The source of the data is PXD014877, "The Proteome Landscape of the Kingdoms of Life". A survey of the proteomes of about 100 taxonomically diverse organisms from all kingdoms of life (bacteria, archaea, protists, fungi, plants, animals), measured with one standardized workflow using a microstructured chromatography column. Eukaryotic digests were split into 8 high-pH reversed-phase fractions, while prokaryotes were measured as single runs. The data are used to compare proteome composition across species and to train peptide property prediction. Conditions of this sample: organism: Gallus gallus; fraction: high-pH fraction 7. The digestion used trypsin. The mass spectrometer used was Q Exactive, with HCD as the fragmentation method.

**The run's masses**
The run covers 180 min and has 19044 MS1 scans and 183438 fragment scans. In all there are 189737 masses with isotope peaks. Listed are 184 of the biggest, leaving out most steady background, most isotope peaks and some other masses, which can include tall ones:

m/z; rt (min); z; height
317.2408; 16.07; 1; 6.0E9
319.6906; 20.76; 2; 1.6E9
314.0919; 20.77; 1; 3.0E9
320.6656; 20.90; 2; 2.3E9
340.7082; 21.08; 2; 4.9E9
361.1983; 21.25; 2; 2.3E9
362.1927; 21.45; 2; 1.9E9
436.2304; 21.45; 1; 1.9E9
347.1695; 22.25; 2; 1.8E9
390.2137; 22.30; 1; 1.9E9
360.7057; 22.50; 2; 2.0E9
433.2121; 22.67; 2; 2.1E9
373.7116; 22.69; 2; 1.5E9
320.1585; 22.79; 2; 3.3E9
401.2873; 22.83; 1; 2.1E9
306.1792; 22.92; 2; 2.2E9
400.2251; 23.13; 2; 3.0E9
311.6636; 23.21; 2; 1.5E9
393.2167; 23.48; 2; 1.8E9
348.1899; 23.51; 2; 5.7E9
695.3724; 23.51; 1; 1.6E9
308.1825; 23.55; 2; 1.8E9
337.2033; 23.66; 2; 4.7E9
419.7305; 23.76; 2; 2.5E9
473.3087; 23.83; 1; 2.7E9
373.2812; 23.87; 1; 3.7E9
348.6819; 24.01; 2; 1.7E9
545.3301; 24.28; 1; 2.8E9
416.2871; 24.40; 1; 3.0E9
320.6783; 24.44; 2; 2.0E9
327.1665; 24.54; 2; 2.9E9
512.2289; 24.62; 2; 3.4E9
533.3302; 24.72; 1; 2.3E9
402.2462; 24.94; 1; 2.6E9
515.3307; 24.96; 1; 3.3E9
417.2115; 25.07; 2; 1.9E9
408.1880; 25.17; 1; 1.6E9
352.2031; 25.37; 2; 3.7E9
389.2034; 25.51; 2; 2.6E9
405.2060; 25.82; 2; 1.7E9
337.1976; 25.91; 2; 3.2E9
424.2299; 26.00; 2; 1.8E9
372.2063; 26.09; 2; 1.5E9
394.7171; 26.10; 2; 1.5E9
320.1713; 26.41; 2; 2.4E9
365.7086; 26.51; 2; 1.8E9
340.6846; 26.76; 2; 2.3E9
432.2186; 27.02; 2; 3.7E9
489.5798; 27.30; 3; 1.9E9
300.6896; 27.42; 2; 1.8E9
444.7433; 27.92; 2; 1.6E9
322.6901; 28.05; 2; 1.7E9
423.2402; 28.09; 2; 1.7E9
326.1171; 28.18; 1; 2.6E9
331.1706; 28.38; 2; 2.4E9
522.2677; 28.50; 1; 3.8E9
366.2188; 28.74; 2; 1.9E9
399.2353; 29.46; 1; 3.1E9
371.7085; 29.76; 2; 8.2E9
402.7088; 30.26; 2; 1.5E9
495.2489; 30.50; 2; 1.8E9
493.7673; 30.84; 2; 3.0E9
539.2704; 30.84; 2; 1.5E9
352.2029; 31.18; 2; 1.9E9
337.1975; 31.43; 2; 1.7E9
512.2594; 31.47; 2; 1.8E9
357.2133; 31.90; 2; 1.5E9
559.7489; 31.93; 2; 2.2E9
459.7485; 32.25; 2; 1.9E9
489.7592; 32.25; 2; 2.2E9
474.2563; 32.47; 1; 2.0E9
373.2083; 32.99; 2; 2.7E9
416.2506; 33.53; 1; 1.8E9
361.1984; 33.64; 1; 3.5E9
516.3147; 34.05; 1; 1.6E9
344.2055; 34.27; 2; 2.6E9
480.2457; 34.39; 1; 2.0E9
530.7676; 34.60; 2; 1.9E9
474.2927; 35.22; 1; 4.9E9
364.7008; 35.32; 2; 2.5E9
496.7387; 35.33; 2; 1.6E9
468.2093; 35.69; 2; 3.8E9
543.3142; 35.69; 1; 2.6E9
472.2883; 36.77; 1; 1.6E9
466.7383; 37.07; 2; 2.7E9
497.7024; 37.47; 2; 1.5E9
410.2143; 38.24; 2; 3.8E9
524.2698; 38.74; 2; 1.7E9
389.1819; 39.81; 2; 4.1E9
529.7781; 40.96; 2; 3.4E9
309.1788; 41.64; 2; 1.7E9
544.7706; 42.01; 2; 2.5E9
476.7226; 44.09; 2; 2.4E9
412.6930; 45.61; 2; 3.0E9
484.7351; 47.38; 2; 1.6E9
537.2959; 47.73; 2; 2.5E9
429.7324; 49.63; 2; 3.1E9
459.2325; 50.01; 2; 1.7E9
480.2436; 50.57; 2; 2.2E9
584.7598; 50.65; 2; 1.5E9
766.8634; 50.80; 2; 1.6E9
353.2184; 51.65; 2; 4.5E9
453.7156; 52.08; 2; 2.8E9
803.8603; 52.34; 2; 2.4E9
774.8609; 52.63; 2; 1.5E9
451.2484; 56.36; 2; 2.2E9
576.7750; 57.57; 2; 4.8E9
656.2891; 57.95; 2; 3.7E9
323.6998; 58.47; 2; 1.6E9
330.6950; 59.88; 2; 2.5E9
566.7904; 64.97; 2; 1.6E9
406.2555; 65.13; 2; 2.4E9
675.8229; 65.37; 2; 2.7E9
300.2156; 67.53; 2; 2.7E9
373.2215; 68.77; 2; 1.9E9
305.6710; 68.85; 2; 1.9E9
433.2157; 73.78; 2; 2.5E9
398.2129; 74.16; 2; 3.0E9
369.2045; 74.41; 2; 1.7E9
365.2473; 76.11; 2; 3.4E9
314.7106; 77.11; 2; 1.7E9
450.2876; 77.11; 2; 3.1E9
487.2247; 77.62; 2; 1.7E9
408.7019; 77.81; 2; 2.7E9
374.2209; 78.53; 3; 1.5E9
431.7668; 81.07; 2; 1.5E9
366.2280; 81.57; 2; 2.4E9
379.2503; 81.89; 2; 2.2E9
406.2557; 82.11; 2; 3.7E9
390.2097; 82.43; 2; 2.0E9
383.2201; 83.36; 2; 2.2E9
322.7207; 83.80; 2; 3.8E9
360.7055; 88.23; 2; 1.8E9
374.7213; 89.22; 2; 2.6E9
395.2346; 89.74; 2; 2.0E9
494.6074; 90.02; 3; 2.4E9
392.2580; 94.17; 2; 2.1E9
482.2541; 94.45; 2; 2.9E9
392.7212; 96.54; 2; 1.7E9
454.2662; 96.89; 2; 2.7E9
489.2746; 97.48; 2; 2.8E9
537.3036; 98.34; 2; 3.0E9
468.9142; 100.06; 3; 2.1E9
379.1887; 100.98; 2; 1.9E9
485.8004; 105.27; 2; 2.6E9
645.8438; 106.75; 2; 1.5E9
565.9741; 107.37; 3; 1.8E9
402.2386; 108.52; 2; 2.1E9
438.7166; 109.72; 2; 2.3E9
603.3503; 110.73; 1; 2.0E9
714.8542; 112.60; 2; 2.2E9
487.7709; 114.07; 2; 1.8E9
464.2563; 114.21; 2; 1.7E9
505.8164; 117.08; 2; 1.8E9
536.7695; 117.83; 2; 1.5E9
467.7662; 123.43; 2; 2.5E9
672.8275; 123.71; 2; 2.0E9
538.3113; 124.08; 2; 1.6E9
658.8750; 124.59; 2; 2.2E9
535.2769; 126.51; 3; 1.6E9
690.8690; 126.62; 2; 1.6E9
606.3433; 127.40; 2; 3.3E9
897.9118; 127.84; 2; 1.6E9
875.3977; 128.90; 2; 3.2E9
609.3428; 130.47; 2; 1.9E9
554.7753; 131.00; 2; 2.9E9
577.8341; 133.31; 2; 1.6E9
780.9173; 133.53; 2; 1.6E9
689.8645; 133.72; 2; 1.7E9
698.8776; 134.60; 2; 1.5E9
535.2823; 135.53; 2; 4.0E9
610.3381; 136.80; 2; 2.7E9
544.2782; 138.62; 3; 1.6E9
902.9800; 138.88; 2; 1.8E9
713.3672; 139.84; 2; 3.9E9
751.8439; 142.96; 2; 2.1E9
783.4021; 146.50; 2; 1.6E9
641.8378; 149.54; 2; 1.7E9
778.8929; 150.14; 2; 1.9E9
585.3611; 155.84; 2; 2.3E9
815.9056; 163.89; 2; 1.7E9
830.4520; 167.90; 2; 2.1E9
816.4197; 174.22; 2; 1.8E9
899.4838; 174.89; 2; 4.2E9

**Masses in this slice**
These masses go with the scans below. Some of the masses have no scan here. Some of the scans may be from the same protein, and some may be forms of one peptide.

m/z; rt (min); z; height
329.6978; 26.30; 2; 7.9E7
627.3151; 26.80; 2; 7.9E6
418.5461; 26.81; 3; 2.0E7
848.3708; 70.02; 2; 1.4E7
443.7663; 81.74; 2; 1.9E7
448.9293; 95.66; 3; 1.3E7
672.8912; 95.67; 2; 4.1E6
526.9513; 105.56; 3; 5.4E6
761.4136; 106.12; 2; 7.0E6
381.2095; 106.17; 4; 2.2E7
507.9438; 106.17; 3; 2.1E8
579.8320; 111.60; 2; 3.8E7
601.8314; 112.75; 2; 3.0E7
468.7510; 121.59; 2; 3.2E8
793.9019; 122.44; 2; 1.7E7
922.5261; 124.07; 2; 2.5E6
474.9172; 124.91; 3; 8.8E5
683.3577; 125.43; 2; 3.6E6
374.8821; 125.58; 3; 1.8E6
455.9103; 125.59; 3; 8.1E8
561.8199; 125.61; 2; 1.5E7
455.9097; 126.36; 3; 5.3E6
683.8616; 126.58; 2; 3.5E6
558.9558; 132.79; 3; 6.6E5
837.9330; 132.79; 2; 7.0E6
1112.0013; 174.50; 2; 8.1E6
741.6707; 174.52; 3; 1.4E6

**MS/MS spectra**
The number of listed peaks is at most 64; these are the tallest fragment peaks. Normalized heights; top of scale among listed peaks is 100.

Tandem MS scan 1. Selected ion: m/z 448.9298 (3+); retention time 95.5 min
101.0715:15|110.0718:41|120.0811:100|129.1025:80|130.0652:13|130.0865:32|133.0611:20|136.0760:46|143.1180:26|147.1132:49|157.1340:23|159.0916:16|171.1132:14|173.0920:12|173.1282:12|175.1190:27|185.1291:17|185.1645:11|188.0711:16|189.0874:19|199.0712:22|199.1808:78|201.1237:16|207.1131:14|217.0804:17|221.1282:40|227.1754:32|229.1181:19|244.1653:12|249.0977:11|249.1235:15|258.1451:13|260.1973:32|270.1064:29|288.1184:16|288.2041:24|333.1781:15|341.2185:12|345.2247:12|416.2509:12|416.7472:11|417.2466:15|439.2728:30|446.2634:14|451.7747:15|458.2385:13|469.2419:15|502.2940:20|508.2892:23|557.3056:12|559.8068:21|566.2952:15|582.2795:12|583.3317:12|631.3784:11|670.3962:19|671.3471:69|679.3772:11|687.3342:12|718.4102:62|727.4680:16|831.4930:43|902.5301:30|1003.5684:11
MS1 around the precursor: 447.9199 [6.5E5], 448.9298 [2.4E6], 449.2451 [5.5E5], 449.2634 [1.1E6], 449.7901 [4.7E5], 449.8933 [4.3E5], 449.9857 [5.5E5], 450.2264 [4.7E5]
Best candidate: ILDTALSK(+57.02)IGEK
Confidence: strong
Next best: none in contention
Matched peaks: 129.1025 -> y1-H2O, 130.0865 -> y1-NH3, 147.1132 -> y1, 199.1808 -> a2, 227.1754 -> b2, 258.1451 -> y2-H2O, 270.1064 -> internal DTA-H2O, 288.1184 -> internal DTA, 333.1781 -> y3, 416.2509 -> y7²⁺, 446.2634 -> y4, 451.7747 -> y8²⁺, 502.2940 -> y9²⁺, 559.8068 -> y10²⁺, 631.3784 -> y5, 718.4102 -> y6, 831.4930 -> y7, 902.5301 -> y8

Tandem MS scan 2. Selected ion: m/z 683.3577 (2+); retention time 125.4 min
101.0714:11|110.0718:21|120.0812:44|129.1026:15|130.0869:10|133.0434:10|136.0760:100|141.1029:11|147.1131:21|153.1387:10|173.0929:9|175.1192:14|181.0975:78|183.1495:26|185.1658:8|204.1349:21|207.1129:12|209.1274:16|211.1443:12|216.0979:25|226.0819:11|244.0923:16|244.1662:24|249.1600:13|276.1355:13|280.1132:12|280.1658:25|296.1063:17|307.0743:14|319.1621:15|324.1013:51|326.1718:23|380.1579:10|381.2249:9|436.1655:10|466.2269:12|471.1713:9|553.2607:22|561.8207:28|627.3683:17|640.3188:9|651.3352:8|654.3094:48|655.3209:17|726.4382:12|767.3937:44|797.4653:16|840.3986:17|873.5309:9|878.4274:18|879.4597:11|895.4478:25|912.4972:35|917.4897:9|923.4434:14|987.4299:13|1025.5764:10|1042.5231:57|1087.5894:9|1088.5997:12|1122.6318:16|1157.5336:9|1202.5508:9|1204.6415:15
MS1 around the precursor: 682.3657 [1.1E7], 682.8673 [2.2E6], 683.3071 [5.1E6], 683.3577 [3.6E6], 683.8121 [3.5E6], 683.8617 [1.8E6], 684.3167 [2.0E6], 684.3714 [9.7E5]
Best candidate: ENPLDAVVFHPK
Confidence: strong
Next best: none in contention
Matched peaks: 110.0718 -> imm. H, 120.0812 -> imm. F, 129.1026 -> y1-H2O, 130.0869 -> y1-NH3, 147.1131 -> y1, 216.0979 -> a2, 226.0819 -> b2-H2O, 244.0923 -> b2, 244.1662 -> y2, 326.1718 -> internal PLD, 381.2249 -> y3, 561.8207 -> y10²⁺, 627.3683 -> y5, 726.4382 -> y6, 797.4653 -> y7, 912.4972 -> y8, 1025.5764 -> y9, 1122.6318 -> y10

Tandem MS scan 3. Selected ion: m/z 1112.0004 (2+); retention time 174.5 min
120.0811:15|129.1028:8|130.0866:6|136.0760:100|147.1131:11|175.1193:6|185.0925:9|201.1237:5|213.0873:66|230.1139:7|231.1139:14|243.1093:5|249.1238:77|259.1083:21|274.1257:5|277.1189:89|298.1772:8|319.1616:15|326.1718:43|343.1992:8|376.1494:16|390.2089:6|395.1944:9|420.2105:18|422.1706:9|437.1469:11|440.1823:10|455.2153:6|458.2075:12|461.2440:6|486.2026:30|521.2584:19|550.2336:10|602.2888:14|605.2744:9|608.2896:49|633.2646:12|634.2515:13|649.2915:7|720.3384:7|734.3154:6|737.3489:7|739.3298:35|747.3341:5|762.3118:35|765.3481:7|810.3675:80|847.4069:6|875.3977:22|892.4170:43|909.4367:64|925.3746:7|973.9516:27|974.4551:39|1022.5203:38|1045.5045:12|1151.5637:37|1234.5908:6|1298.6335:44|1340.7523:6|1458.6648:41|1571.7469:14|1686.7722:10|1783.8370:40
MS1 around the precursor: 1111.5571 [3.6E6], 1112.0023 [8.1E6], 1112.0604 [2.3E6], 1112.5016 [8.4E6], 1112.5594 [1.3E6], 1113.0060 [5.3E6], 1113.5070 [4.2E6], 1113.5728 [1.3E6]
Best candidate: EFYPDLC(+57.02)FEIVAMSTTGDK
Confidence: very strong
Next best: none in contention
Matched peaks: 120.0811 -> imm. F, 129.1028 -> y1-H2O, 130.0866 -> y1-NH3, 136.0760 -> imm. Y, 147.1131 -> y1, 185.0925 -> internal PD-CO, 213.0873 -> internal PD, 249.1238 -> a2, 259.1083 -> b2-H2O, 277.1189 -> b2, 319.1616 -> y3, 326.1718 -> internal PDL, 376.1494 -> internal YPD, 420.2105 -> y4, 422.1706 -> b3-H2O, 437.1469 -> internal C(+57.02)FE, 440.1823 -> b3, 486.2026 -> internal PDLC(+57.02), 521.2584 -> y5, 550.2336 -> internal LC(+57.02)FE, 608.2896 -> y6, 634.2515 -> b5-H2O, 737.3489 -> a6, 739.3298 -> y7, 747.3341 -> b6-H2O, 762.3118 -> internal PDLC(+57.02)FE, 765.3481 -> b6, 810.3675 -> y8, 892.4170 -> y16²⁺, 909.4367 -> y9, 925.3746 -> b7, 973.9516 -> y17²⁺, 974.4551 -> y17²⁺ isotope, 1022.5203 -> y10, 1151.5637 -> y11, 1298.6335 -> y12, 1458.6648 -> y13, 1571.7469 -> y14, 1686.7722 -> y15, 1783.8370 -> y16

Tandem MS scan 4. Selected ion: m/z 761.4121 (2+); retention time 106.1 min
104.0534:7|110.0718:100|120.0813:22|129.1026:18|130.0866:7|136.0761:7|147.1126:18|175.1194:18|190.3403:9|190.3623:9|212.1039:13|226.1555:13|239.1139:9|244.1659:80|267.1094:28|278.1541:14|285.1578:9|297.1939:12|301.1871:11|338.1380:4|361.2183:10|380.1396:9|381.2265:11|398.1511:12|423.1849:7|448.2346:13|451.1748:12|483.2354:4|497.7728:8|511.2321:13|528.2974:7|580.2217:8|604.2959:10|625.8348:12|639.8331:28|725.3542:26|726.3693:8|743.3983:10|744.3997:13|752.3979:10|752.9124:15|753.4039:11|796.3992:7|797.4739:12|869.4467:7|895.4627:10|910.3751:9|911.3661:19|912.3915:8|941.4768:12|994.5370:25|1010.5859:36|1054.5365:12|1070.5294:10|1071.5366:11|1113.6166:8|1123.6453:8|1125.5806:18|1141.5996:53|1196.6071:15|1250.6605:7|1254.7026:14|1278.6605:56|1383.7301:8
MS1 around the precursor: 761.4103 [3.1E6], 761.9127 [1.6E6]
Relative to scan 2, this peptide measures about 156.11 Da heavier. The peaks in common include that scan's y1, y2, y3 and y7.
Best candidate: RENPLDAVVFHPK
Confidence: very strong
Next best: none in contention
Matched peaks: 110.0718 -> imm. H, 120.0813 -> imm. F, 129.1026 -> y1-H2O, 130.0866 -> y1-NH3, 147.1126 -> y1, 226.1555 -> y2-H2O, 244.1659 -> y2, 381.2265 -> y3, 448.2346 -> b8²⁺, 497.7728 -> b9²⁺, 528.2974 -> y4, 639.8331 -> b11²⁺, 725.3542 -> b6, 752.3979 -> parent-H2O²⁺, 752.9124 -> parent-NH3²⁺, 796.3992 -> b7, 797.4739 -> y7, 895.4627 -> b8, 994.5370 -> b9, 1141.5996 -> b10, 1250.6605 -> a11, 1278.6605 -> b11
Likely also present: GPGLAAGQLYSYPAR (2+, m/z 760.89): 175.1194 -> y1, 212.1039 -> b3, 869.4467 -> y7, 1054.5365 -> y9, 1196.6071 -> y11

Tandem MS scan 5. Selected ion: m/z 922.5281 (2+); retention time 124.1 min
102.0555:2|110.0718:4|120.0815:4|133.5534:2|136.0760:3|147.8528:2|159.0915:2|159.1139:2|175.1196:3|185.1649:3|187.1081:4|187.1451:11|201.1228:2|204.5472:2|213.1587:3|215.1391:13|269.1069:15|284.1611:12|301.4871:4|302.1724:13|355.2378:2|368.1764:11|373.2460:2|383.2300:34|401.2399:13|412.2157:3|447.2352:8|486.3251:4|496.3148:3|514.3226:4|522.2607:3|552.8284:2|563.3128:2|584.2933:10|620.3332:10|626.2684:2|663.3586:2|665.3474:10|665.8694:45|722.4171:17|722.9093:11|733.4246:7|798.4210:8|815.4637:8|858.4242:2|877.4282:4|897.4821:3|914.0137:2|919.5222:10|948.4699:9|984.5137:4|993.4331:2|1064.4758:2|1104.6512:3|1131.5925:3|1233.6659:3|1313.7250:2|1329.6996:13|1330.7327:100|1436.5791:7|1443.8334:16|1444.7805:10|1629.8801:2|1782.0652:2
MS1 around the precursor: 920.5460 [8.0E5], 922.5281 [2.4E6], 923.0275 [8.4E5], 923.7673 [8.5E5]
Best candidate: TLSVLPEK(+57.02)SVIGTSSLR
Confidence: moderate
Next best: none in contention
Matched peaks: 102.0555 -> imm. E, 159.1139 -> internal SV-CO, 175.1196 -> y1, 185.1649 -> internal VL-CO, 187.1081 -> internal SV, 187.1451 -> a2, 201.1228 -> internal LS, 213.1587 -> internal VL, 215.1391 -> b2, 284.1611 -> b3-H2O, 302.1724 -> b3, 373.2460 -> a4, 383.2300 -> b4-H2O, 401.2399 -> b4, 496.3148 -> b5-H2O, 514.3226 -> b5, 552.8284 -> y10²⁺, 563.3128 -> y5, 620.3332 -> y6, 665.8694 -> y12²⁺, 722.4171 -> y13²⁺, 733.4246 -> y7, 815.4637 -> y15²⁺, 914.0137 -> parent-NH3²⁺, 919.5222 -> y9, 1104.6512 -> y10, 1233.6659 -> y11, 1313.7250 -> y12-NH3, 1330.7327 -> y12, 1443.8334 -> y13

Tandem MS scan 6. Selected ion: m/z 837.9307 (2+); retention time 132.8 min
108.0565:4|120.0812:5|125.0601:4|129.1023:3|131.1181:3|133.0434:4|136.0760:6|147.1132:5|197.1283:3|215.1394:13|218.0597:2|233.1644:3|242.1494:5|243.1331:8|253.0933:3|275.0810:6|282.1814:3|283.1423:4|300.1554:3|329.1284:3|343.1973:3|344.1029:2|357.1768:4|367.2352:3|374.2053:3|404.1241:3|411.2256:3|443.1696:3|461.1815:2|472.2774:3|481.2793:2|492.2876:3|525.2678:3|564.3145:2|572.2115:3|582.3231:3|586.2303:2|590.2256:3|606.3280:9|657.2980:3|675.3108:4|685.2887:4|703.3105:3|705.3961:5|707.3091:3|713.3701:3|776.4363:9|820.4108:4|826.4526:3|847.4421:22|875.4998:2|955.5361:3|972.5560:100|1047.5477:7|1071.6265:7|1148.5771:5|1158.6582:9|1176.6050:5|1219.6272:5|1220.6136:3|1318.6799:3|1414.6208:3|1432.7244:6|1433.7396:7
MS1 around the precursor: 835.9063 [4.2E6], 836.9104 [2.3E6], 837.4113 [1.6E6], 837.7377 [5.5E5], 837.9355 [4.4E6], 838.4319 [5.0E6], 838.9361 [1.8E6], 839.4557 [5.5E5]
Best candidate: LEGGC(+57.02)SVPVAVNTMLK
Confidence: very strong
Next best: none in contention
Matched peaks: 129.1023 -> y1-H2O, 133.0434 -> imm. C(cam), 147.1132 -> y1, 197.1283 -> internal VP, 215.1394 -> a2, 218.0597 -> internal GC(+57.02), 243.1331 -> b2, 275.0810 -> internal GGC(+57.02), 300.1554 -> b3, 357.1768 -> b4, 367.2352 -> internal VPVA, 374.2053 -> y3-NH3, 404.1241 -> internal EGGC(+57.02), 481.2793 -> internal PVAVN, 492.2876 -> y4, 582.3231 -> internal PVAVNT, 586.2303 -> b6-H2O, 606.3280 -> y5, 675.3108 -> a7, 685.2887 -> b7-H2O, 703.3105 -> b7, 705.3961 -> y6, 776.4363 -> y7, 875.4998 -> y8, 955.5361 -> y9-NH3, 972.5560 -> y9, 1071.6265 -> y10, 1158.6582 -> y11, 1318.6799 -> y12, 1432.7244 -> y14, 1433.7396 -> y14 isotope

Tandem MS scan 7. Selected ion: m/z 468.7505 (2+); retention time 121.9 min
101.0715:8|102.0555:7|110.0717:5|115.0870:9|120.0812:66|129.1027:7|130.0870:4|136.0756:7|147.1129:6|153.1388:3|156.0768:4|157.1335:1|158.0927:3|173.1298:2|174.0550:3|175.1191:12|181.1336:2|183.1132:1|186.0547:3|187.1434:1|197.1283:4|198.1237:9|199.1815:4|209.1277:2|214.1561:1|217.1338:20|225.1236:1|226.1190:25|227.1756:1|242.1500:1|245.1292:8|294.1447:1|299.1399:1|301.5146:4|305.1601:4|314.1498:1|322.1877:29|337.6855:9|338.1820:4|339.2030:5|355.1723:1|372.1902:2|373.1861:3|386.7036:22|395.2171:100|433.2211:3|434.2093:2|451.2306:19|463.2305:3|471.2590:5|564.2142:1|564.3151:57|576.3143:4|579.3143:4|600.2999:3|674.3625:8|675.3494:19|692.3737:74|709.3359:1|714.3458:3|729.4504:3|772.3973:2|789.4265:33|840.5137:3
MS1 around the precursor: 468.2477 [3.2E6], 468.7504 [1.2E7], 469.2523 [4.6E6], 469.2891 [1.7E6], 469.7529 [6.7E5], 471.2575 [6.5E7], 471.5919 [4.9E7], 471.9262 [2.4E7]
Best candidate: FPQLEFR
Confidence: very strong
Next best: none in contention
Matched peaks: 101.0715 -> imm. Q, 102.0555 -> imm. E, 120.0812 -> imm. F, 158.0927 -> y1-NH3, 175.1191 -> y1, 198.1237 -> internal PQ-CO, 214.1561 -> internal QL-CO, 217.1338 -> a2, 226.1190 -> internal PQ, 242.1500 -> internal QL, 245.1292 -> b2, 305.1601 -> y2-NH3, 322.1877 -> y2, 337.6855 -> y5-H2O²⁺, 339.2030 -> internal PQL, 373.1861 -> b3, 386.7036 -> y6-NH3²⁺, 395.2171 -> y6²⁺, 433.2211 -> y3-H2O, 451.2306 -> y3, 564.3151 -> y4, 674.3625 -> y5-H2O, 675.3494 -> y5-NH3, 692.3737 -> y5, 772.3973 -> y6-NH3, 789.4265 -> y6

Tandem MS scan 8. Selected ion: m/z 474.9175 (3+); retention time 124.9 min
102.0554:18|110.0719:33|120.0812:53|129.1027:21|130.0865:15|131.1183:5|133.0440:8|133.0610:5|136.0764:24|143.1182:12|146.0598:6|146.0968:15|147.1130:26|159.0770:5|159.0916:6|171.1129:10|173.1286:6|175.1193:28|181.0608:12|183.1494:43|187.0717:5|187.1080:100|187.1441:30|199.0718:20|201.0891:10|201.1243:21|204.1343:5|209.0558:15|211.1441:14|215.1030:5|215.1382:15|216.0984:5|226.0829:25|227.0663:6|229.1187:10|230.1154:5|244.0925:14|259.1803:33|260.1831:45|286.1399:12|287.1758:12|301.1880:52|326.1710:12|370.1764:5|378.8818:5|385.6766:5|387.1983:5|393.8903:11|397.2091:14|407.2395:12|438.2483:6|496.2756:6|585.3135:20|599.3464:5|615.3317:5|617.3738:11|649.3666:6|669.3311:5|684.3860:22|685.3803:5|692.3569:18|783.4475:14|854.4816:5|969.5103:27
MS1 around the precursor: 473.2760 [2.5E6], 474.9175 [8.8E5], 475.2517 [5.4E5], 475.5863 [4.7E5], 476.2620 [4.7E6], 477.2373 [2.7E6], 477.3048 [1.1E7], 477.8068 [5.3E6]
Best candidate: ENPLDAVVFHPK(+57.02)
Confidence: very weak
Next best: ENPLDAVVFH(+57.02)PK (very weak)
Matched peaks (top candidate): 102.0554 -> a1, 110.0719 -> imm. H, 120.0812 -> imm. F, 187.1080 -> y1-NH3, 204.1343 -> y1, 216.0984 -> a2, 226.0829 -> b2-H2O, 227.0663 -> b2-NH3, 244.0925 -> b2, 286.1399 -> internal DAV, 301.1880 -> y2, 326.1710 -> internal PLD, 393.8903 -> y10³⁺, 397.2091 -> internal PLDA, 438.2483 -> y3, 496.2756 -> internal PLDAV, 585.3135 -> y4, 684.3860 -> y5, 783.4475 -> y6, 854.4816 -> y7, 969.5103 -> y8

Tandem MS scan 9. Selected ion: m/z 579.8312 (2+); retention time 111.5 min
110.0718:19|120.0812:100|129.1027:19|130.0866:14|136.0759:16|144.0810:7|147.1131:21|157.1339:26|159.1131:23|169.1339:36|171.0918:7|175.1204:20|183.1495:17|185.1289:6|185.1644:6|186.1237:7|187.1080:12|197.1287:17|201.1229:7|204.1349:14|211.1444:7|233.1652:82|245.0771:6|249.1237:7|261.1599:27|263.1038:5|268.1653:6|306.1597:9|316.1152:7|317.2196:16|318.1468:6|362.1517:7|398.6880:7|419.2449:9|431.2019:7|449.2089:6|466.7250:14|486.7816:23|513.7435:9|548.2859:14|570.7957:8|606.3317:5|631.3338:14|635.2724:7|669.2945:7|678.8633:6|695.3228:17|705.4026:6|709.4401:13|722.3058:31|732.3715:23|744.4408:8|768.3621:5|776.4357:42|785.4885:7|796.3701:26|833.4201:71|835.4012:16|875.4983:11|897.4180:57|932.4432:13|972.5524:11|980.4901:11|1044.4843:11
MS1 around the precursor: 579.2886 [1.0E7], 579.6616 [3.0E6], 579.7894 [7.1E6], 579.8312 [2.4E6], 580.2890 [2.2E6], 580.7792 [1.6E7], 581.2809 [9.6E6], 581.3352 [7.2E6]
Relative to scan 6, the neutral mass is about 516.20 Da lighter. Shared peaks include scan 6's y1, y5, y6, y7, y8 and y9. Moved by the same mass: scan 6's b7 to 187.1080 (b2 here).
Best candidate: SVPVAVNTMLK
Confidence: very strong
Next best: none in contention
Matched peaks: 129.1027 -> y1-H2O, 130.0866 -> y1-NH3, 147.1131 -> y1, 159.1131 -> a2, 187.1080 -> b2, 486.7816 -> y9²⁺, 606.3317 -> y5, 705.4026 -> y6, 776.4357 -> y7, 875.4983 -> y8, 972.5524 -> y9

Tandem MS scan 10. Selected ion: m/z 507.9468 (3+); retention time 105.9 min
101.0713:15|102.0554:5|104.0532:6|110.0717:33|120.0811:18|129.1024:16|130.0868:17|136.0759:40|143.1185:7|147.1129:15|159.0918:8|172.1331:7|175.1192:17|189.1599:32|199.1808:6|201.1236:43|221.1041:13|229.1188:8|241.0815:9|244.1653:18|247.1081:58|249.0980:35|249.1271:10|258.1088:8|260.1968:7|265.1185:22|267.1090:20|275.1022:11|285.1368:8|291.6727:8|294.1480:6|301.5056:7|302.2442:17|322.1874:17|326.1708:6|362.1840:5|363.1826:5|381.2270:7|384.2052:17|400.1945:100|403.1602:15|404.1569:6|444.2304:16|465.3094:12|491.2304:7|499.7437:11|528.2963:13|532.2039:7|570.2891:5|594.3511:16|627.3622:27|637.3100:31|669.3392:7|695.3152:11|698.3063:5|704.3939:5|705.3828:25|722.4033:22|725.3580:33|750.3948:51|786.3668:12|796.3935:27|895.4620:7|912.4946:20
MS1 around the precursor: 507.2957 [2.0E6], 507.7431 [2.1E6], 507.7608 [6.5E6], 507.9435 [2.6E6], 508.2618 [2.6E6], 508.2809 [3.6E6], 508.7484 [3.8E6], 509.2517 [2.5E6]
Same neutral mass as scan 4, at another charge and at about the same time. Recurring here: scan 4's b6, b7, b8, y1, y2, y3 and y4.
Best candidate: RENPLDAVVFHPK
Confidence: strong
Next best: none in contention
Matched peaks: 102.0554 -> imm. E, 110.0717 -> imm. H, 120.0811 -> imm. F, 129.1024 -> y1-H2O, 130.0868 -> y1-NH3, 147.1129 -> y1, 244.1653 -> y2, 249.1271 -> b4²⁺, 326.1708 -> internal PLD, 363.1826 -> b6²⁺, 381.2270 -> y3, 384.2052 -> internal VFH, 400.1945 -> b3, 528.2963 -> y4, 627.3622 -> y5, 725.3580 -> b6, 796.3935 -> b7, 895.4620 -> b8, 912.4946 -> y8

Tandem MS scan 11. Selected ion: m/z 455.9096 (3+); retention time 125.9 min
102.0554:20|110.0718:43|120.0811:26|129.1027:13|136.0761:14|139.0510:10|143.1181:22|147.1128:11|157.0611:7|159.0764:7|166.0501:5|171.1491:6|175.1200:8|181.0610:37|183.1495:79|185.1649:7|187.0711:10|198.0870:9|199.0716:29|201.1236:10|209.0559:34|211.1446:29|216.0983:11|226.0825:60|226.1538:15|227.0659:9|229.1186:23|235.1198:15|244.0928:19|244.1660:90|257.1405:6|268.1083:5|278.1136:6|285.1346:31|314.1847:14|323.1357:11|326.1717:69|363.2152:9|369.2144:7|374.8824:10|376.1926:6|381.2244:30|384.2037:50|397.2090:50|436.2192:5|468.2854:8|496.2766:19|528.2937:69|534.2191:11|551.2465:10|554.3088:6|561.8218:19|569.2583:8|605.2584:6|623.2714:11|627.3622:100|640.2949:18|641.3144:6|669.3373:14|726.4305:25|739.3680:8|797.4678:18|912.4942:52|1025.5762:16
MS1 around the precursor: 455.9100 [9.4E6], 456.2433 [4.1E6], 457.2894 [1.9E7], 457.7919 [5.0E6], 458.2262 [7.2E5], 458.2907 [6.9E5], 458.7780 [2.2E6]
The same neutral mass as scan 2, in a different charge state and at about the same time. The peaks in common include that scan's y2, y3, y5, y6, y7, y8, y9 and y10²⁺.
Best candidate: ENPLDAVVFHPK
Confidence: very strong
Next best: none in contention
Matched peaks: 102.0554 -> a1, 110.0718 -> imm. H, 120.0811 -> imm. F, 129.1027 -> y1-H2O, 147.1128 -> y1, 159.0764 -> internal DA-CO, 183.1495 -> internal PL-CO, 187.0711 -> internal DA, 201.1236 -> internal LD-CO, 211.1446 -> internal PL, 216.0983 -> a2, 226.0825 -> b2-H2O, 226.1538 -> y2-H2O, 227.0659 -> b2-NH3, 229.1186 -> internal LD, 235.1198 -> internal HP, 244.0928 -> b2, 244.1660 -> y2, 257.1405 -> internal FH-CO, 285.1346 -> internal FH, 314.1847 -> y5²⁺, 323.1357 -> b3-H2O, 326.1717 -> internal PLD, 363.2152 -> y3-H2O, 374.8824 -> y10³⁺, 381.2244 -> y3, 384.2037 -> internal VFH, 397.2090 -> internal PLDA, 436.2192 -> b4-H2O, 496.2766 -> internal PLDAV, 528.2937 -> y4, 551.2465 -> b5-H2O, 561.8218 -> y10²⁺, 569.2583 -> b5, 623.2714 -> b6-NH3, 627.3622 -> y5, 640.2949 -> b6, 726.4305 -> y6, 739.3680 -> b7, 797.4678 -> y7, 912.4942 -> y8, 1025.5762 -> y9

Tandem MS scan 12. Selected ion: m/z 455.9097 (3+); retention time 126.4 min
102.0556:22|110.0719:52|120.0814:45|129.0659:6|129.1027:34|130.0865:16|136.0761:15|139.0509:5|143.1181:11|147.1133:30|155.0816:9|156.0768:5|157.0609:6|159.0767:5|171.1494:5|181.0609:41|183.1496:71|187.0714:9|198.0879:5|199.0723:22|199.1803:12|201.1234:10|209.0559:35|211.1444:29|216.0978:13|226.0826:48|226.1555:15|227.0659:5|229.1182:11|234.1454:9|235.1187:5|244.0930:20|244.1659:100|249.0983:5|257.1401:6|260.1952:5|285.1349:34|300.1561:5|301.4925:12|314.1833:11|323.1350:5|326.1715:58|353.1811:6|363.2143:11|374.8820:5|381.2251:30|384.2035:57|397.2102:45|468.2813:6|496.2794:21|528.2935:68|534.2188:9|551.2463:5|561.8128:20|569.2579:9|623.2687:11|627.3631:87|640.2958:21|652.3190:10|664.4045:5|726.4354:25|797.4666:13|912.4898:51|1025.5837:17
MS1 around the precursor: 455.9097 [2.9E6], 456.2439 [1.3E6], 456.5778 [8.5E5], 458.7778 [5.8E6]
Same precursor as scan 11. Shared peaks include scan 11's y5, y5²⁺, y6, y7, y8, y9, y10²⁺ and y10³⁺.
Best candidate: ENPLDAVVFHPK
Confidence: very strong
Next best: none in contention
Matched peaks: 102.0556 -> a1, 110.0719 -> imm. H, 120.0814 -> imm. F, 129.1027 -> y1-H2O, 130.0865 -> y1-NH3, 147.1133 -> y1, 159.0767 -> internal DA-CO, 183.1496 -> internal PL-CO, 187.0714 -> internal DA, 201.1234 -> internal LD-CO, 211.1444 -> internal PL, 216.0978 -> a2, 226.0826 -> b2-H2O, 226.1555 -> y2-H2O, 227.0659 -> b2-NH3, 229.1182 -> internal LD, 235.1187 -> internal HP, 244.0930 -> b2, 244.1659 -> y2, 257.1401 -> internal FH-CO, 285.1349 -> internal FH, 300.1561 -> internal LDA, 314.1833 -> y5²⁺, 323.1350 -> b3-H2O, 326.1715 -> internal PLD, 363.2143 -> y3-H2O, 374.8820 -> y10³⁺, 381.2251 -> y3, 384.2035 -> internal VFH, 397.2102 -> internal PLDA, 496.2794 -> internal PLDAV, 528.2935 -> y4, 551.2463 -> b5-H2O, 561.8128 -> y10²⁺, 569.2579 -> b5, 623.2687 -> b6-NH3, 627.3631 -> y5, 640.2958 -> b6, 726.4354 -> y6, 797.4666 -> y7, 912.4898 -> y8, 1025.5837 -> y9

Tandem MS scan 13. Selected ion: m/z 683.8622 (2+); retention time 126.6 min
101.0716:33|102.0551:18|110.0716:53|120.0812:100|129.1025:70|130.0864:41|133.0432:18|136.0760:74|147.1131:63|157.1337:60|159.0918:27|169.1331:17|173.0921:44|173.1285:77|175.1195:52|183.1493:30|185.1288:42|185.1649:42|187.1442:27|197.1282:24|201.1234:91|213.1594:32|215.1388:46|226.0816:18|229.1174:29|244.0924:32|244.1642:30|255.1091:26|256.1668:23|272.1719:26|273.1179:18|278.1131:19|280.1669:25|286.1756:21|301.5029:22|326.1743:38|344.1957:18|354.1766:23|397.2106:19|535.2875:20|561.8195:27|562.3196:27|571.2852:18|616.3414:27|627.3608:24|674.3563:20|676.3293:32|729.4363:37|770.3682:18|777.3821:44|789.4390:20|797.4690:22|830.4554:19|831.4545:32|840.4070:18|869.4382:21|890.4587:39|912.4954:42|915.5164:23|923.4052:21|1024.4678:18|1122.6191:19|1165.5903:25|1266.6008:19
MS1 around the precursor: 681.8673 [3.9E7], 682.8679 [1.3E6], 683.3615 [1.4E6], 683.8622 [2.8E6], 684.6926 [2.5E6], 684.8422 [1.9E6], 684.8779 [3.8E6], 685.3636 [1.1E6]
Best candidate: ENPLDAVVFHPK isolated at M+1
Confidence: very strong
Next best: none in contention
Matched peaks: 102.0551 -> a1, 110.0716 -> imm. H, 120.0812 -> imm. F, 129.1025 -> y1-H2O, 130.0864 -> y1-NH3, 147.1131 -> y1, 226.0816 -> b2-H2O, 244.0924 -> b2, 244.1642 -> y2, 397.2106 -> internal PLDA, 561.8195 -> y10²⁺, 562.3196 -> y10²⁺ isotope, 627.3608 -> y5, 674.3563 -> parent-H2O²⁺, 797.4690 -> y7, 912.4954 -> y8, 1122.6191 -> y10

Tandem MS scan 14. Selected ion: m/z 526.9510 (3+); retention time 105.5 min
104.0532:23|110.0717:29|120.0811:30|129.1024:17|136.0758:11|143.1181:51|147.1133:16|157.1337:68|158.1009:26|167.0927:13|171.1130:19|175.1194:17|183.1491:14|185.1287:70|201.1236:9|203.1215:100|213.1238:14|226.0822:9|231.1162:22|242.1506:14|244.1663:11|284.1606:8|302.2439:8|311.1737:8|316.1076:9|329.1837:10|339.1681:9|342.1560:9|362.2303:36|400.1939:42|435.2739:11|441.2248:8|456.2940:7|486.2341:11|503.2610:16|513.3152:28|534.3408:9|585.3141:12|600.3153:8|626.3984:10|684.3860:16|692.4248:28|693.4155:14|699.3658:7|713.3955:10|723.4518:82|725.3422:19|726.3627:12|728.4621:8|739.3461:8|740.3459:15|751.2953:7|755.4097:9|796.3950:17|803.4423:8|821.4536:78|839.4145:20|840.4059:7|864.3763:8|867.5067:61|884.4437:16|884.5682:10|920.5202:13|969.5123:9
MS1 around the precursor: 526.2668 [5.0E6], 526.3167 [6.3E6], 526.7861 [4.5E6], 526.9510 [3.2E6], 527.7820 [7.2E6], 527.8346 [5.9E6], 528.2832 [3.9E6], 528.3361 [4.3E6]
Best candidate: RENPLDAVVFH(+57.02)PK
Confidence: weak
Next best: none in contention
Matched peaks: 110.0717 -> imm. H, 120.0811 -> imm. F, 129.1024 -> y1-H2O, 147.1133 -> y1, 244.1663 -> y2, 400.1939 -> b3, 585.3141 -> y4, 684.3860 -> y5, 796.3950 -> b7, 969.5123 -> y8

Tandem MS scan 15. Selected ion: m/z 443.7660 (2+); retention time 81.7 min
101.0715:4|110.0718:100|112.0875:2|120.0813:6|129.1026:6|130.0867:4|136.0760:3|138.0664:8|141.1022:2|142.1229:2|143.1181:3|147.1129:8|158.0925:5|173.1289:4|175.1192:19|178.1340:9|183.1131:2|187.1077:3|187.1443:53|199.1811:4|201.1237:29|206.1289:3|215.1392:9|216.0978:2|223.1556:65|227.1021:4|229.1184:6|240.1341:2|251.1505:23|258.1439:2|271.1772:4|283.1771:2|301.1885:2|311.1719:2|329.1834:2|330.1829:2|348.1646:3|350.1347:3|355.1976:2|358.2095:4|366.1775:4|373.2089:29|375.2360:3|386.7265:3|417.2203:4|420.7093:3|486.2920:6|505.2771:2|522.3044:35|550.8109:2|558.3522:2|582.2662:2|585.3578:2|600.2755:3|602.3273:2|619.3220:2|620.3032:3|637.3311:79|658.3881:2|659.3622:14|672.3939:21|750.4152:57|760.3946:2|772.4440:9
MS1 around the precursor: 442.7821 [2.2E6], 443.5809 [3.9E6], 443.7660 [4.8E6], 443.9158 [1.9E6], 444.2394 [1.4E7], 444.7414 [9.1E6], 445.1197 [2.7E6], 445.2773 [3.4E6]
Best candidate: TLSVLPEK
Confidence: very strong
Next best: none in contention
Matched peaks: 129.1026 -> y1-H2O, 130.0867 -> y1-NH3, 147.1129 -> y1, 187.1443 -> a2, 215.1392 -> b2, 258.1439 -> y2-H2O, 355.1976 -> y3-H2O, 373.2089 -> y3, 486.2920 -> y4, 585.3578 -> y5, 672.3939 -> y6

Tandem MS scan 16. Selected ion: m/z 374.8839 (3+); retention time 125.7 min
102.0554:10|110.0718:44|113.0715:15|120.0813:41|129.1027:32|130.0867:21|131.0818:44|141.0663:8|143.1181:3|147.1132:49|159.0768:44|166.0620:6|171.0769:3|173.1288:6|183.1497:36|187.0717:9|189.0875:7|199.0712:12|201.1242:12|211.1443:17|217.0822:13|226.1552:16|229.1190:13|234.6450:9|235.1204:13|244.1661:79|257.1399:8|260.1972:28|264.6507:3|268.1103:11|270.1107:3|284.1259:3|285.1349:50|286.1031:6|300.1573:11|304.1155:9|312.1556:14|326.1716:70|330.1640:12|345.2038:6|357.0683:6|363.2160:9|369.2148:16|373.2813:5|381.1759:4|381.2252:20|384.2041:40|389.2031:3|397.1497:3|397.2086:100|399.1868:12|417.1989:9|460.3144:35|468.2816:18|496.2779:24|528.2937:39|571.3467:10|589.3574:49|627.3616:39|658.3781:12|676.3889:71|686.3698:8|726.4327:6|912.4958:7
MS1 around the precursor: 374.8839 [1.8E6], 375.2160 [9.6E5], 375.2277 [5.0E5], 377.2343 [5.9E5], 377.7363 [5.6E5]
Compared with scan 2, this peptide measures about 243.07 Da lighter. The peaks in common include scan 2's y1, y2, y3, y5, y6 and y8.
Best candidate: PLDAVVFHPK
Confidence: strong
Next best: none in contention
Matched peaks: 110.0718 -> imm. H, 120.0813 -> imm. F, 129.1027 -> y1-H2O, 130.0867 -> y1-NH3, 147.1132 -> y1, 159.0768 -> internal DA-CO, 183.1497 -> a2, 187.0717 -> internal DA, 201.1242 -> internal LD-CO, 211.1443 -> b2, 226.1552 -> y2-H2O, 229.1190 -> internal LD, 235.1204 -> internal HP, 244.1661 -> y2, 257.1399 -> internal FH-CO, 264.6507 -> y4²⁺, 285.1349 -> internal FH, 300.1573 -> internal LDA, 326.1716 -> b3, 363.2160 -> y3-H2O, 369.2148 -> a4, 381.2252 -> y3, 384.2041 -> internal VFH, 397.2086 -> b4, 468.2816 -> a5, 496.2779 -> b5, 528.2937 -> y4, 627.3616 -> y5, 726.4327 -> y6, 912.4958 -> y8

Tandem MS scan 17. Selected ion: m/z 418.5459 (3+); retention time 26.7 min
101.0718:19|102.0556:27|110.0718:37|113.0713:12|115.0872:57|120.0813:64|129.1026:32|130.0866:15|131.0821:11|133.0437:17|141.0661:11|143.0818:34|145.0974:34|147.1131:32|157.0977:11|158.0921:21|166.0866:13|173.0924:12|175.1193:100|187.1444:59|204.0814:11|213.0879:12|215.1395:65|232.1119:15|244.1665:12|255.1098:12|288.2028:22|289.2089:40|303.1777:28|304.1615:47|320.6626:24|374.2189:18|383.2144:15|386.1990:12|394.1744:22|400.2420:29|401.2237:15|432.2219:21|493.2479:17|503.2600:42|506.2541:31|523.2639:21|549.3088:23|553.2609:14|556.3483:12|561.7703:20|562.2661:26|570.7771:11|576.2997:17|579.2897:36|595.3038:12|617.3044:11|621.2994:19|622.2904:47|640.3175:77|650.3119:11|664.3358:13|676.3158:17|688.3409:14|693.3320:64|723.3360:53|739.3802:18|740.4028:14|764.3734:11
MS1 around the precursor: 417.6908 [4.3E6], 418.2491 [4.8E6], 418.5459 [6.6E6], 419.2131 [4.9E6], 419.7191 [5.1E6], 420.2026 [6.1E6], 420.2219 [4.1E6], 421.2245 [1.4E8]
Best candidate: LEGTNVHEAQR
Confidence: very strong
Next best: none in contention
Matched peaks: 101.0718 -> imm. Q, 102.0556 -> imm. E, 110.0718 -> imm. H, 158.0921 -> y1-NH3, 175.1193 -> y1, 215.1395 -> a2, 303.1777 -> y2, 320.6626 -> y5²⁺, 374.2189 -> y3, 503.2600 -> y4, 506.2541 -> y9²⁺, 561.7703 -> y10-H2O²⁺, 562.2661 -> y10-NH3²⁺, 570.7771 -> y10²⁺, 640.3175 -> y5, 739.3802 -> y6

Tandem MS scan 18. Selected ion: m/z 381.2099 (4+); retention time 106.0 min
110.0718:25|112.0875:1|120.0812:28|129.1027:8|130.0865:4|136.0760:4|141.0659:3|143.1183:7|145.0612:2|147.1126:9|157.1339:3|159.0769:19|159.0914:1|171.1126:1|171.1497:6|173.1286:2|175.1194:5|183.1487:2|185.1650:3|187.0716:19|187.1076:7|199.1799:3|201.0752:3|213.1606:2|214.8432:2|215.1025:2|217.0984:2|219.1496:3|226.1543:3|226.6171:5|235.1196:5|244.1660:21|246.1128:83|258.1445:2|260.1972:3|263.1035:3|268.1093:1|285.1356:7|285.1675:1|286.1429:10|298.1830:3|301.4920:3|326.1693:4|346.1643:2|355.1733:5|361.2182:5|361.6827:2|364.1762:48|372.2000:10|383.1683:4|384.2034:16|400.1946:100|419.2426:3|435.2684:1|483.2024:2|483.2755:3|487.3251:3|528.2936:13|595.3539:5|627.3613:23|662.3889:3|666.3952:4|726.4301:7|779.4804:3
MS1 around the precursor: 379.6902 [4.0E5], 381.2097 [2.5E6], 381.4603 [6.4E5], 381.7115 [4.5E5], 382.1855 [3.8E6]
The same neutral mass as scan 4, at another charge and at about the same time. Recurring here: that scan's y1, y2 and y4.
Best candidate: RENPLDAVVFHPK
Confidence: very strong
Next best: none in contention
Matched peaks: 110.0718 -> imm. H, 112.0875 -> imm. R-NH3, 120.0812 -> imm. F, 129.1027 -> y1-H2O, 130.0865 -> y1-NH3, 143.1183 -> internal AV-CO, 147.1126 -> y1, 159.0769 -> internal DA-CO, 171.1126 -> internal AV, 187.0716 -> internal DA, 226.1543 -> y2-H2O, 235.1196 -> internal HP, 244.1660 -> y2, 285.1356 -> internal FH, 326.1693 -> internal PLD, 372.2000 -> a3, 383.1683 -> b3-NH3, 384.2034 -> internal VFH, 400.1946 -> b3, 483.2755 -> internal VVFH, 528.2936 -> y4, 627.3613 -> y5, 726.4301 -> y6

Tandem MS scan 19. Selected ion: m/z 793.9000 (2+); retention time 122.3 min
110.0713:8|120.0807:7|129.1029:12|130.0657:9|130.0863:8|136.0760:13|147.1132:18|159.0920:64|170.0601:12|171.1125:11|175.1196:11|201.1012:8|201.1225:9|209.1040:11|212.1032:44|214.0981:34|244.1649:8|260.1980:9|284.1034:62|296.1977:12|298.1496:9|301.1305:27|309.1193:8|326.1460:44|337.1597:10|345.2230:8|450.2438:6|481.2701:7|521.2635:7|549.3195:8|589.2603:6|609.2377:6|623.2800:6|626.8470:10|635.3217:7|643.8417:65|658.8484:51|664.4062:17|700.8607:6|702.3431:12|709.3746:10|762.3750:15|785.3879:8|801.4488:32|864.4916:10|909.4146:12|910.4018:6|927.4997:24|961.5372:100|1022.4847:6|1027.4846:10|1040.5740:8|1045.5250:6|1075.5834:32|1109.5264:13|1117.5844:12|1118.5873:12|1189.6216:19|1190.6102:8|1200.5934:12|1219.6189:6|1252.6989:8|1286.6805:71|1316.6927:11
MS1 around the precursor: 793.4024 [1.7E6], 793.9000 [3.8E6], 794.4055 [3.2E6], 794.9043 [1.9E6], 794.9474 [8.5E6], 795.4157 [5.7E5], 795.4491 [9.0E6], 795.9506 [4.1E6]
Best candidate: WNPNNPAEYQLLK
Confidence: very strong
Next best: none in contention
Matched peaks: 129.1029 -> y1-H2O, 130.0863 -> y1-NH3, 136.0760 -> imm. Y, 147.1132 -> y1, 159.0920 -> imm. W, 212.1032 -> internal NP, 260.1980 -> y2, 284.1034 -> b2-NH3, 301.1305 -> b2, 326.1460 -> internal NPN, 481.2701 -> y8²⁺, 589.2603 -> internal PAEYQ, 609.2377 -> b5-NH3, 623.2800 -> internal PNNPAE, 635.3217 -> y11-NH3²⁺, 643.8417 -> y11²⁺, 664.4062 -> y5, 700.8607 -> y12²⁺, 702.3431 -> internal PAEYQL, 785.3879 -> parent-NH3²⁺, 864.4916 -> y7, 961.5372 -> y8, 1075.5834 -> y9, 1189.6216 -> y10, 1286.6805 -> y11
Likely also present: LSIYSIM(+15.99)GGSTDGLR (2+, m/z 793.40): 175.1196 -> y1, 201.1225 -> b2, 345.2230 -> y3, 762.3750 -> y8, 909.4146 -> y9, 1109.5264 -> y11

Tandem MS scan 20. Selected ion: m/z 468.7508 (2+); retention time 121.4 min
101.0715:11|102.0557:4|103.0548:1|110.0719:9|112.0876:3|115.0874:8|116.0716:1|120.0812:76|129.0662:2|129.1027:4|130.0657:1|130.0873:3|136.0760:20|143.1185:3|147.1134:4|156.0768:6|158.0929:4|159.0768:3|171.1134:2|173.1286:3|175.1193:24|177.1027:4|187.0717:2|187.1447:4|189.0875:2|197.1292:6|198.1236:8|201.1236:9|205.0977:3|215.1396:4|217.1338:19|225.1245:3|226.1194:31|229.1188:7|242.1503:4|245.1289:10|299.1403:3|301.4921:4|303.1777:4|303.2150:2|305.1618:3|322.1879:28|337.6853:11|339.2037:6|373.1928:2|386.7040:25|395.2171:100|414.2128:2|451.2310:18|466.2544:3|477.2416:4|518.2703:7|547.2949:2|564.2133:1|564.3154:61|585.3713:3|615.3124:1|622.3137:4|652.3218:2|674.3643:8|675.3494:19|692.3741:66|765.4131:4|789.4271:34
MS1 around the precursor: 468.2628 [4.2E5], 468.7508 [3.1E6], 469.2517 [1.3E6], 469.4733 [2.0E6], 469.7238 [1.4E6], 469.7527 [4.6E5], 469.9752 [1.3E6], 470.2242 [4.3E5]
The same precursor as scan 7. Shared peaks include scan 7's b2, y1, y2, y3, y4, y5, y6 and y6²⁺.
Best candidate: FPQLEFR
Confidence: very strong
Next best: none in contention
Matched peaks: 101.0715 -> imm. Q, 102.0557 -> imm. E, 112.0876 -> imm. R-NH3, 120.0812 -> imm. F, 158.0929 -> y1-NH3, 175.1193 -> y1, 198.1236 -> internal PQ-CO, 217.1338 -> a2, 226.1194 -> internal PQ, 242.1503 -> internal QL, 245.1289 -> b2, 305.1618 -> y2-NH3, 322.1879 -> y2, 337.6853 -> y5-H2O²⁺, 339.2037 -> internal PQL, 386.7040 -> y6-NH3²⁺, 395.2171 -> y6²⁺, 451.2310 -> y3, 564.3154 -> y4, 615.3124 -> b5, 674.3643 -> y5-H2O, 675.3494 -> y5-NH3, 692.3741 -> y5, 789.4271 -> y6

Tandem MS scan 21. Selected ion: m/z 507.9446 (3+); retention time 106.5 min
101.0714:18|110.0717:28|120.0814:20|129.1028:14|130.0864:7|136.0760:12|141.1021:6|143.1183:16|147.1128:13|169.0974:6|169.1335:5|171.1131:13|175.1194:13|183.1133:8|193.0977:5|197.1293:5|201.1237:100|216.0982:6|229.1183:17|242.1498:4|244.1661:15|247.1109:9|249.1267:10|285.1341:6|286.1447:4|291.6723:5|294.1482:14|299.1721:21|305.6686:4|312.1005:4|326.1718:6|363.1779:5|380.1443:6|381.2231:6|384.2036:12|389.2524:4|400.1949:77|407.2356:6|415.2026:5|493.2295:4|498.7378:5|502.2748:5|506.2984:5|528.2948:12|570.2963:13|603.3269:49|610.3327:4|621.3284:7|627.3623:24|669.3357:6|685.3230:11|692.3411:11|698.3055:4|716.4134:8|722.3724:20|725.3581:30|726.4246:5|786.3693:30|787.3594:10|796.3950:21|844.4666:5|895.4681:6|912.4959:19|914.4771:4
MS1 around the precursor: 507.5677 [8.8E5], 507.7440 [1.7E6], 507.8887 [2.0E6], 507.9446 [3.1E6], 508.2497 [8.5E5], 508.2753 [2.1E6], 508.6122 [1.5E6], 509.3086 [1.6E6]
The same neutral mass as scan 18, in a different charge state and at about the same time. Recurring here: scan 18's b3, y1, y2, y4, y5 and y6.
Best candidate: RENPLDAVVFHPK
Confidence: very strong
Next best: none in contention
Matched peaks: 110.0717 -> imm. H, 120.0814 -> imm. F, 129.1028 -> y1-H2O, 130.0864 -> y1-NH3, 147.1128 -> y1, 244.1661 -> y2, 249.1267 -> b4²⁺, 305.6686 -> b5²⁺, 326.1718 -> internal PLD, 363.1779 -> b6²⁺, 381.2231 -> y3, 384.2036 -> internal VFH, 400.1949 -> b3, 502.2748 -> parent-NH3³⁺, 528.2948 -> y4, 610.3327 -> b5, 627.3623 -> y5, 725.3581 -> b6, 726.4246 -> y6, 796.3950 -> b7, 895.4681 -> b8, 912.4959 -> y8

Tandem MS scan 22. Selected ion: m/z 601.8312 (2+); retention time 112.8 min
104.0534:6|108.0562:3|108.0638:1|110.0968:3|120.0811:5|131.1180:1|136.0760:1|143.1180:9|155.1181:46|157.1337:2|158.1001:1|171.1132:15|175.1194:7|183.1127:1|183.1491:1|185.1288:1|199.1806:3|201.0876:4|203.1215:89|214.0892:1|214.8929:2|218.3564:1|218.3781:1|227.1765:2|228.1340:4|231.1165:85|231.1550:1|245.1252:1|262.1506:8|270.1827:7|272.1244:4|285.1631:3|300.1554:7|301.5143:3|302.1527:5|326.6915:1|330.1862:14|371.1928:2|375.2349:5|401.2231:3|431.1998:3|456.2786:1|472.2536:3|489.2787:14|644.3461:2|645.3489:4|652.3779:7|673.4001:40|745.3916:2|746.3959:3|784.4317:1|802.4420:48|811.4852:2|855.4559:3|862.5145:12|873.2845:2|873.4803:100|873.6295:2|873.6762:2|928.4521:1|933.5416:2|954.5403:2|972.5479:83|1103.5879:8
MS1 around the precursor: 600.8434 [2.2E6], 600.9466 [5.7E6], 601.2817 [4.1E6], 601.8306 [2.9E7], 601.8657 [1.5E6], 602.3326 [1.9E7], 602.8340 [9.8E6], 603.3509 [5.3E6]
Best candidate: VMVAEALNISR
Confidence: very strong
Next best: none in contention
Matched peaks: 104.0534 -> imm. M, 143.1180 -> internal VA-CO, 157.1337 -> internal AL-CO, 171.1132 -> internal VA, 175.1194 -> y1, 185.1288 -> internal AL, 201.0876 -> internal AE, 203.1215 -> a2, 228.1340 -> internal LN, 231.1165 -> b2, 245.1252 -> y2-NH3, 262.1506 -> y2, 272.1244 -> internal AEA, 300.1554 -> internal VAE, 302.1527 -> internal MVA, 330.1862 -> b3, 371.1928 -> internal VAEA, 375.2349 -> y3, 401.2231 -> b4, 431.1998 -> internal MVAE, 472.2536 -> y4-NH3, 489.2787 -> y4, 673.4001 -> y6, 784.4317 -> y7-H2O, 802.4420 -> y7, 873.4803 -> y8, 954.5403 -> y9-H2O, 972.5479 -> y9, 1103.5879 -> y10

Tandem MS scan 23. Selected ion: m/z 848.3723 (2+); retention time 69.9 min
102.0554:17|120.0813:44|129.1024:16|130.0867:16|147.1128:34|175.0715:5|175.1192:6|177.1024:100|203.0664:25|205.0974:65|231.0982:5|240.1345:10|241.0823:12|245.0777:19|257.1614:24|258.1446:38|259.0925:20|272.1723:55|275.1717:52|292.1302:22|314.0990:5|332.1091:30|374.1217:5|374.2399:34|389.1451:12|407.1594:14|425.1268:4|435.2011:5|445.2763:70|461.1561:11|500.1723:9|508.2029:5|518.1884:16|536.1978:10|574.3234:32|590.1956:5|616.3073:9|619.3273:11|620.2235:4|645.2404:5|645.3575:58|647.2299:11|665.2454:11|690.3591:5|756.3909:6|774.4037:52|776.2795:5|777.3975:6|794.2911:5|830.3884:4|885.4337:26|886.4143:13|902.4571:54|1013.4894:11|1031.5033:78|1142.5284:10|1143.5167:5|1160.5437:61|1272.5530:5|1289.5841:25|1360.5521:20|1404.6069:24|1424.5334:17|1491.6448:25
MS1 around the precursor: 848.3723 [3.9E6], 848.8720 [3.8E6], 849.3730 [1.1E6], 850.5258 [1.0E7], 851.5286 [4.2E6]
Best candidate: GFSDEEEQEAEAVQK
Confidence: very strong
Next best: none in contention
Matched peaks: 102.0554 -> imm. E, 120.0813 -> imm. F, 129.1024 -> y1-H2O, 130.0867 -> y1-NH3, 147.1128 -> y1, 175.0715 -> internal SD-CO, 177.1024 -> a2, 203.0664 -> internal SD, 205.0974 -> b2, 231.0982 -> internal EE-CO, 241.0823 -> internal EE-H2O, 245.0777 -> internal DE, 257.1614 -> y2-H2O, 258.1446 -> y2-NH3, 259.0925 -> internal EE, 275.1717 -> y2, 292.1302 -> b3, 314.0990 -> internal SDE-H2O, 332.1091 -> internal SDE, 374.1217 -> internal DEE, 374.2399 -> y3, 389.1451 -> b4-H2O, 407.1594 -> b4, 445.2763 -> y4, 508.2029 -> a5, 518.1884 -> b5-H2O, 536.1978 -> b5, 574.3234 -> y5, 645.3575 -> y6, 647.2299 -> b6-H2O, 665.2454 -> b6, 756.3909 -> y7-H2O, 774.4037 -> y7, 776.2795 -> b7-H2O, 794.2911 -> b7, 885.4337 -> y8-NH3, 902.4571 -> y8, 1013.4894 -> y9-H2O, 1031.5033 -> y9, 1142.5284 -> y10-H2O, 1143.5167 -> y10-NH3, 1160.5437 -> y10, 1272.5530 -> y11-NH3, 1289.5841 -> y11, 1404.6069 -> y12, 1491.6448 -> y13

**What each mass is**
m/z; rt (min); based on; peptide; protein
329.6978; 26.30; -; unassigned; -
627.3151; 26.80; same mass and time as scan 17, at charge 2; LEGTNVHEAQR; SUCLG2
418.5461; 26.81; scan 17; LEGTNVHEAQR; SUCLG2
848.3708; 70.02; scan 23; GFSDEEEQEAEAVQK; Core shell protein Gag P30 domain-containing protein (A0A8V0Y6A7)
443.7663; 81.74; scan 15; TLSVLPEK; HMBS
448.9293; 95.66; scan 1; ILDTALSK(+57.02)IGEK; HMBS
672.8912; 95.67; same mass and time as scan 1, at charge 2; ILDTALSK(+57.02)IGEK; HMBS
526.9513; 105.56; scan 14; RENPLDAVVFH(+57.02)PK (only a guess); HMBS, if the peptide is right
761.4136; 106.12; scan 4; RENPLDAVVFHPK; HMBS
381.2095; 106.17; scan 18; RENPLDAVVFHPK; HMBS
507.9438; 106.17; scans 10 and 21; RENPLDAVVFHPK; HMBS
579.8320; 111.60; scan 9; SVPVAVNTMLK; HMBS
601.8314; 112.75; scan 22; VMVAEALNISR; SUCLG2
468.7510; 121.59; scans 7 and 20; FPQLEFR; HMBS
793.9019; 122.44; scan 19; WNPNNPAEYQLLK; Core shell protein Gag P30 domain-containing protein (A0A8V0Y6A7)
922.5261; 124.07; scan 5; TLSVLPEK(+57.02)SVIGTSSLR (uncertain); HMBS, if the peptide is right
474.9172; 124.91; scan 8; ENPLDAVVFHPK(+57.02) (only a guess); HMBS, if the peptide is right
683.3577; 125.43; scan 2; ENPLDAVVFHPK; HMBS
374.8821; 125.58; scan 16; PLDAVVFHPK; HMBS
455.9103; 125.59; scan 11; ENPLDAVVFHPK; HMBS
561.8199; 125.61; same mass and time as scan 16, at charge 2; PLDAVVFHPK; HMBS
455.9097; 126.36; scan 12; ENPLDAVVFHPK; HMBS
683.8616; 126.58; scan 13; ENPLDAVVFHPK isolated at M+1; HMBS
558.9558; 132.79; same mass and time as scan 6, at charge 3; LEGGC(+57.02)SVPVAVNTMLK; HMBS
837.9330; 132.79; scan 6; LEGGC(+57.02)SVPVAVNTMLK; HMBS
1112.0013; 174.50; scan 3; EFYPDLC(+57.02)FEIVAMSTTGDK; HMBS
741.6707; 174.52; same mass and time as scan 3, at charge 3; EFYPDLC(+57.02)FEIVAMSTTGDK; HMBS

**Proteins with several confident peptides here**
- Scans 1, 2, 3, 4, 6, 7, 9, 10, 11, 12, 13, 15, 16, 18, 20 and 21: 9 peptides of Porphobilinogen deaminase (HMBS, A0A8V0ZXE9). These scans cover residues 41-71, 113-125, 130-137, 155-161 and 241-256 of its 345 residues. Scans 5, 8 and 14 may belong here too.
- Scans 17 and 22: 2 peptides of Succinate--CoA ligase [GDP-forming] subunit beta, mitochondrial (SUCLG2, Q5ZL37). These scans cover residues 140-150 and 393-403 of its 432 residues.
- Scans 19 and 23: 2 peptides of Core shell protein Gag P30 domain-containing protein (A0A8V0Y6A7). These scans cover residues 164-178 and 308-320 of its 494 residues.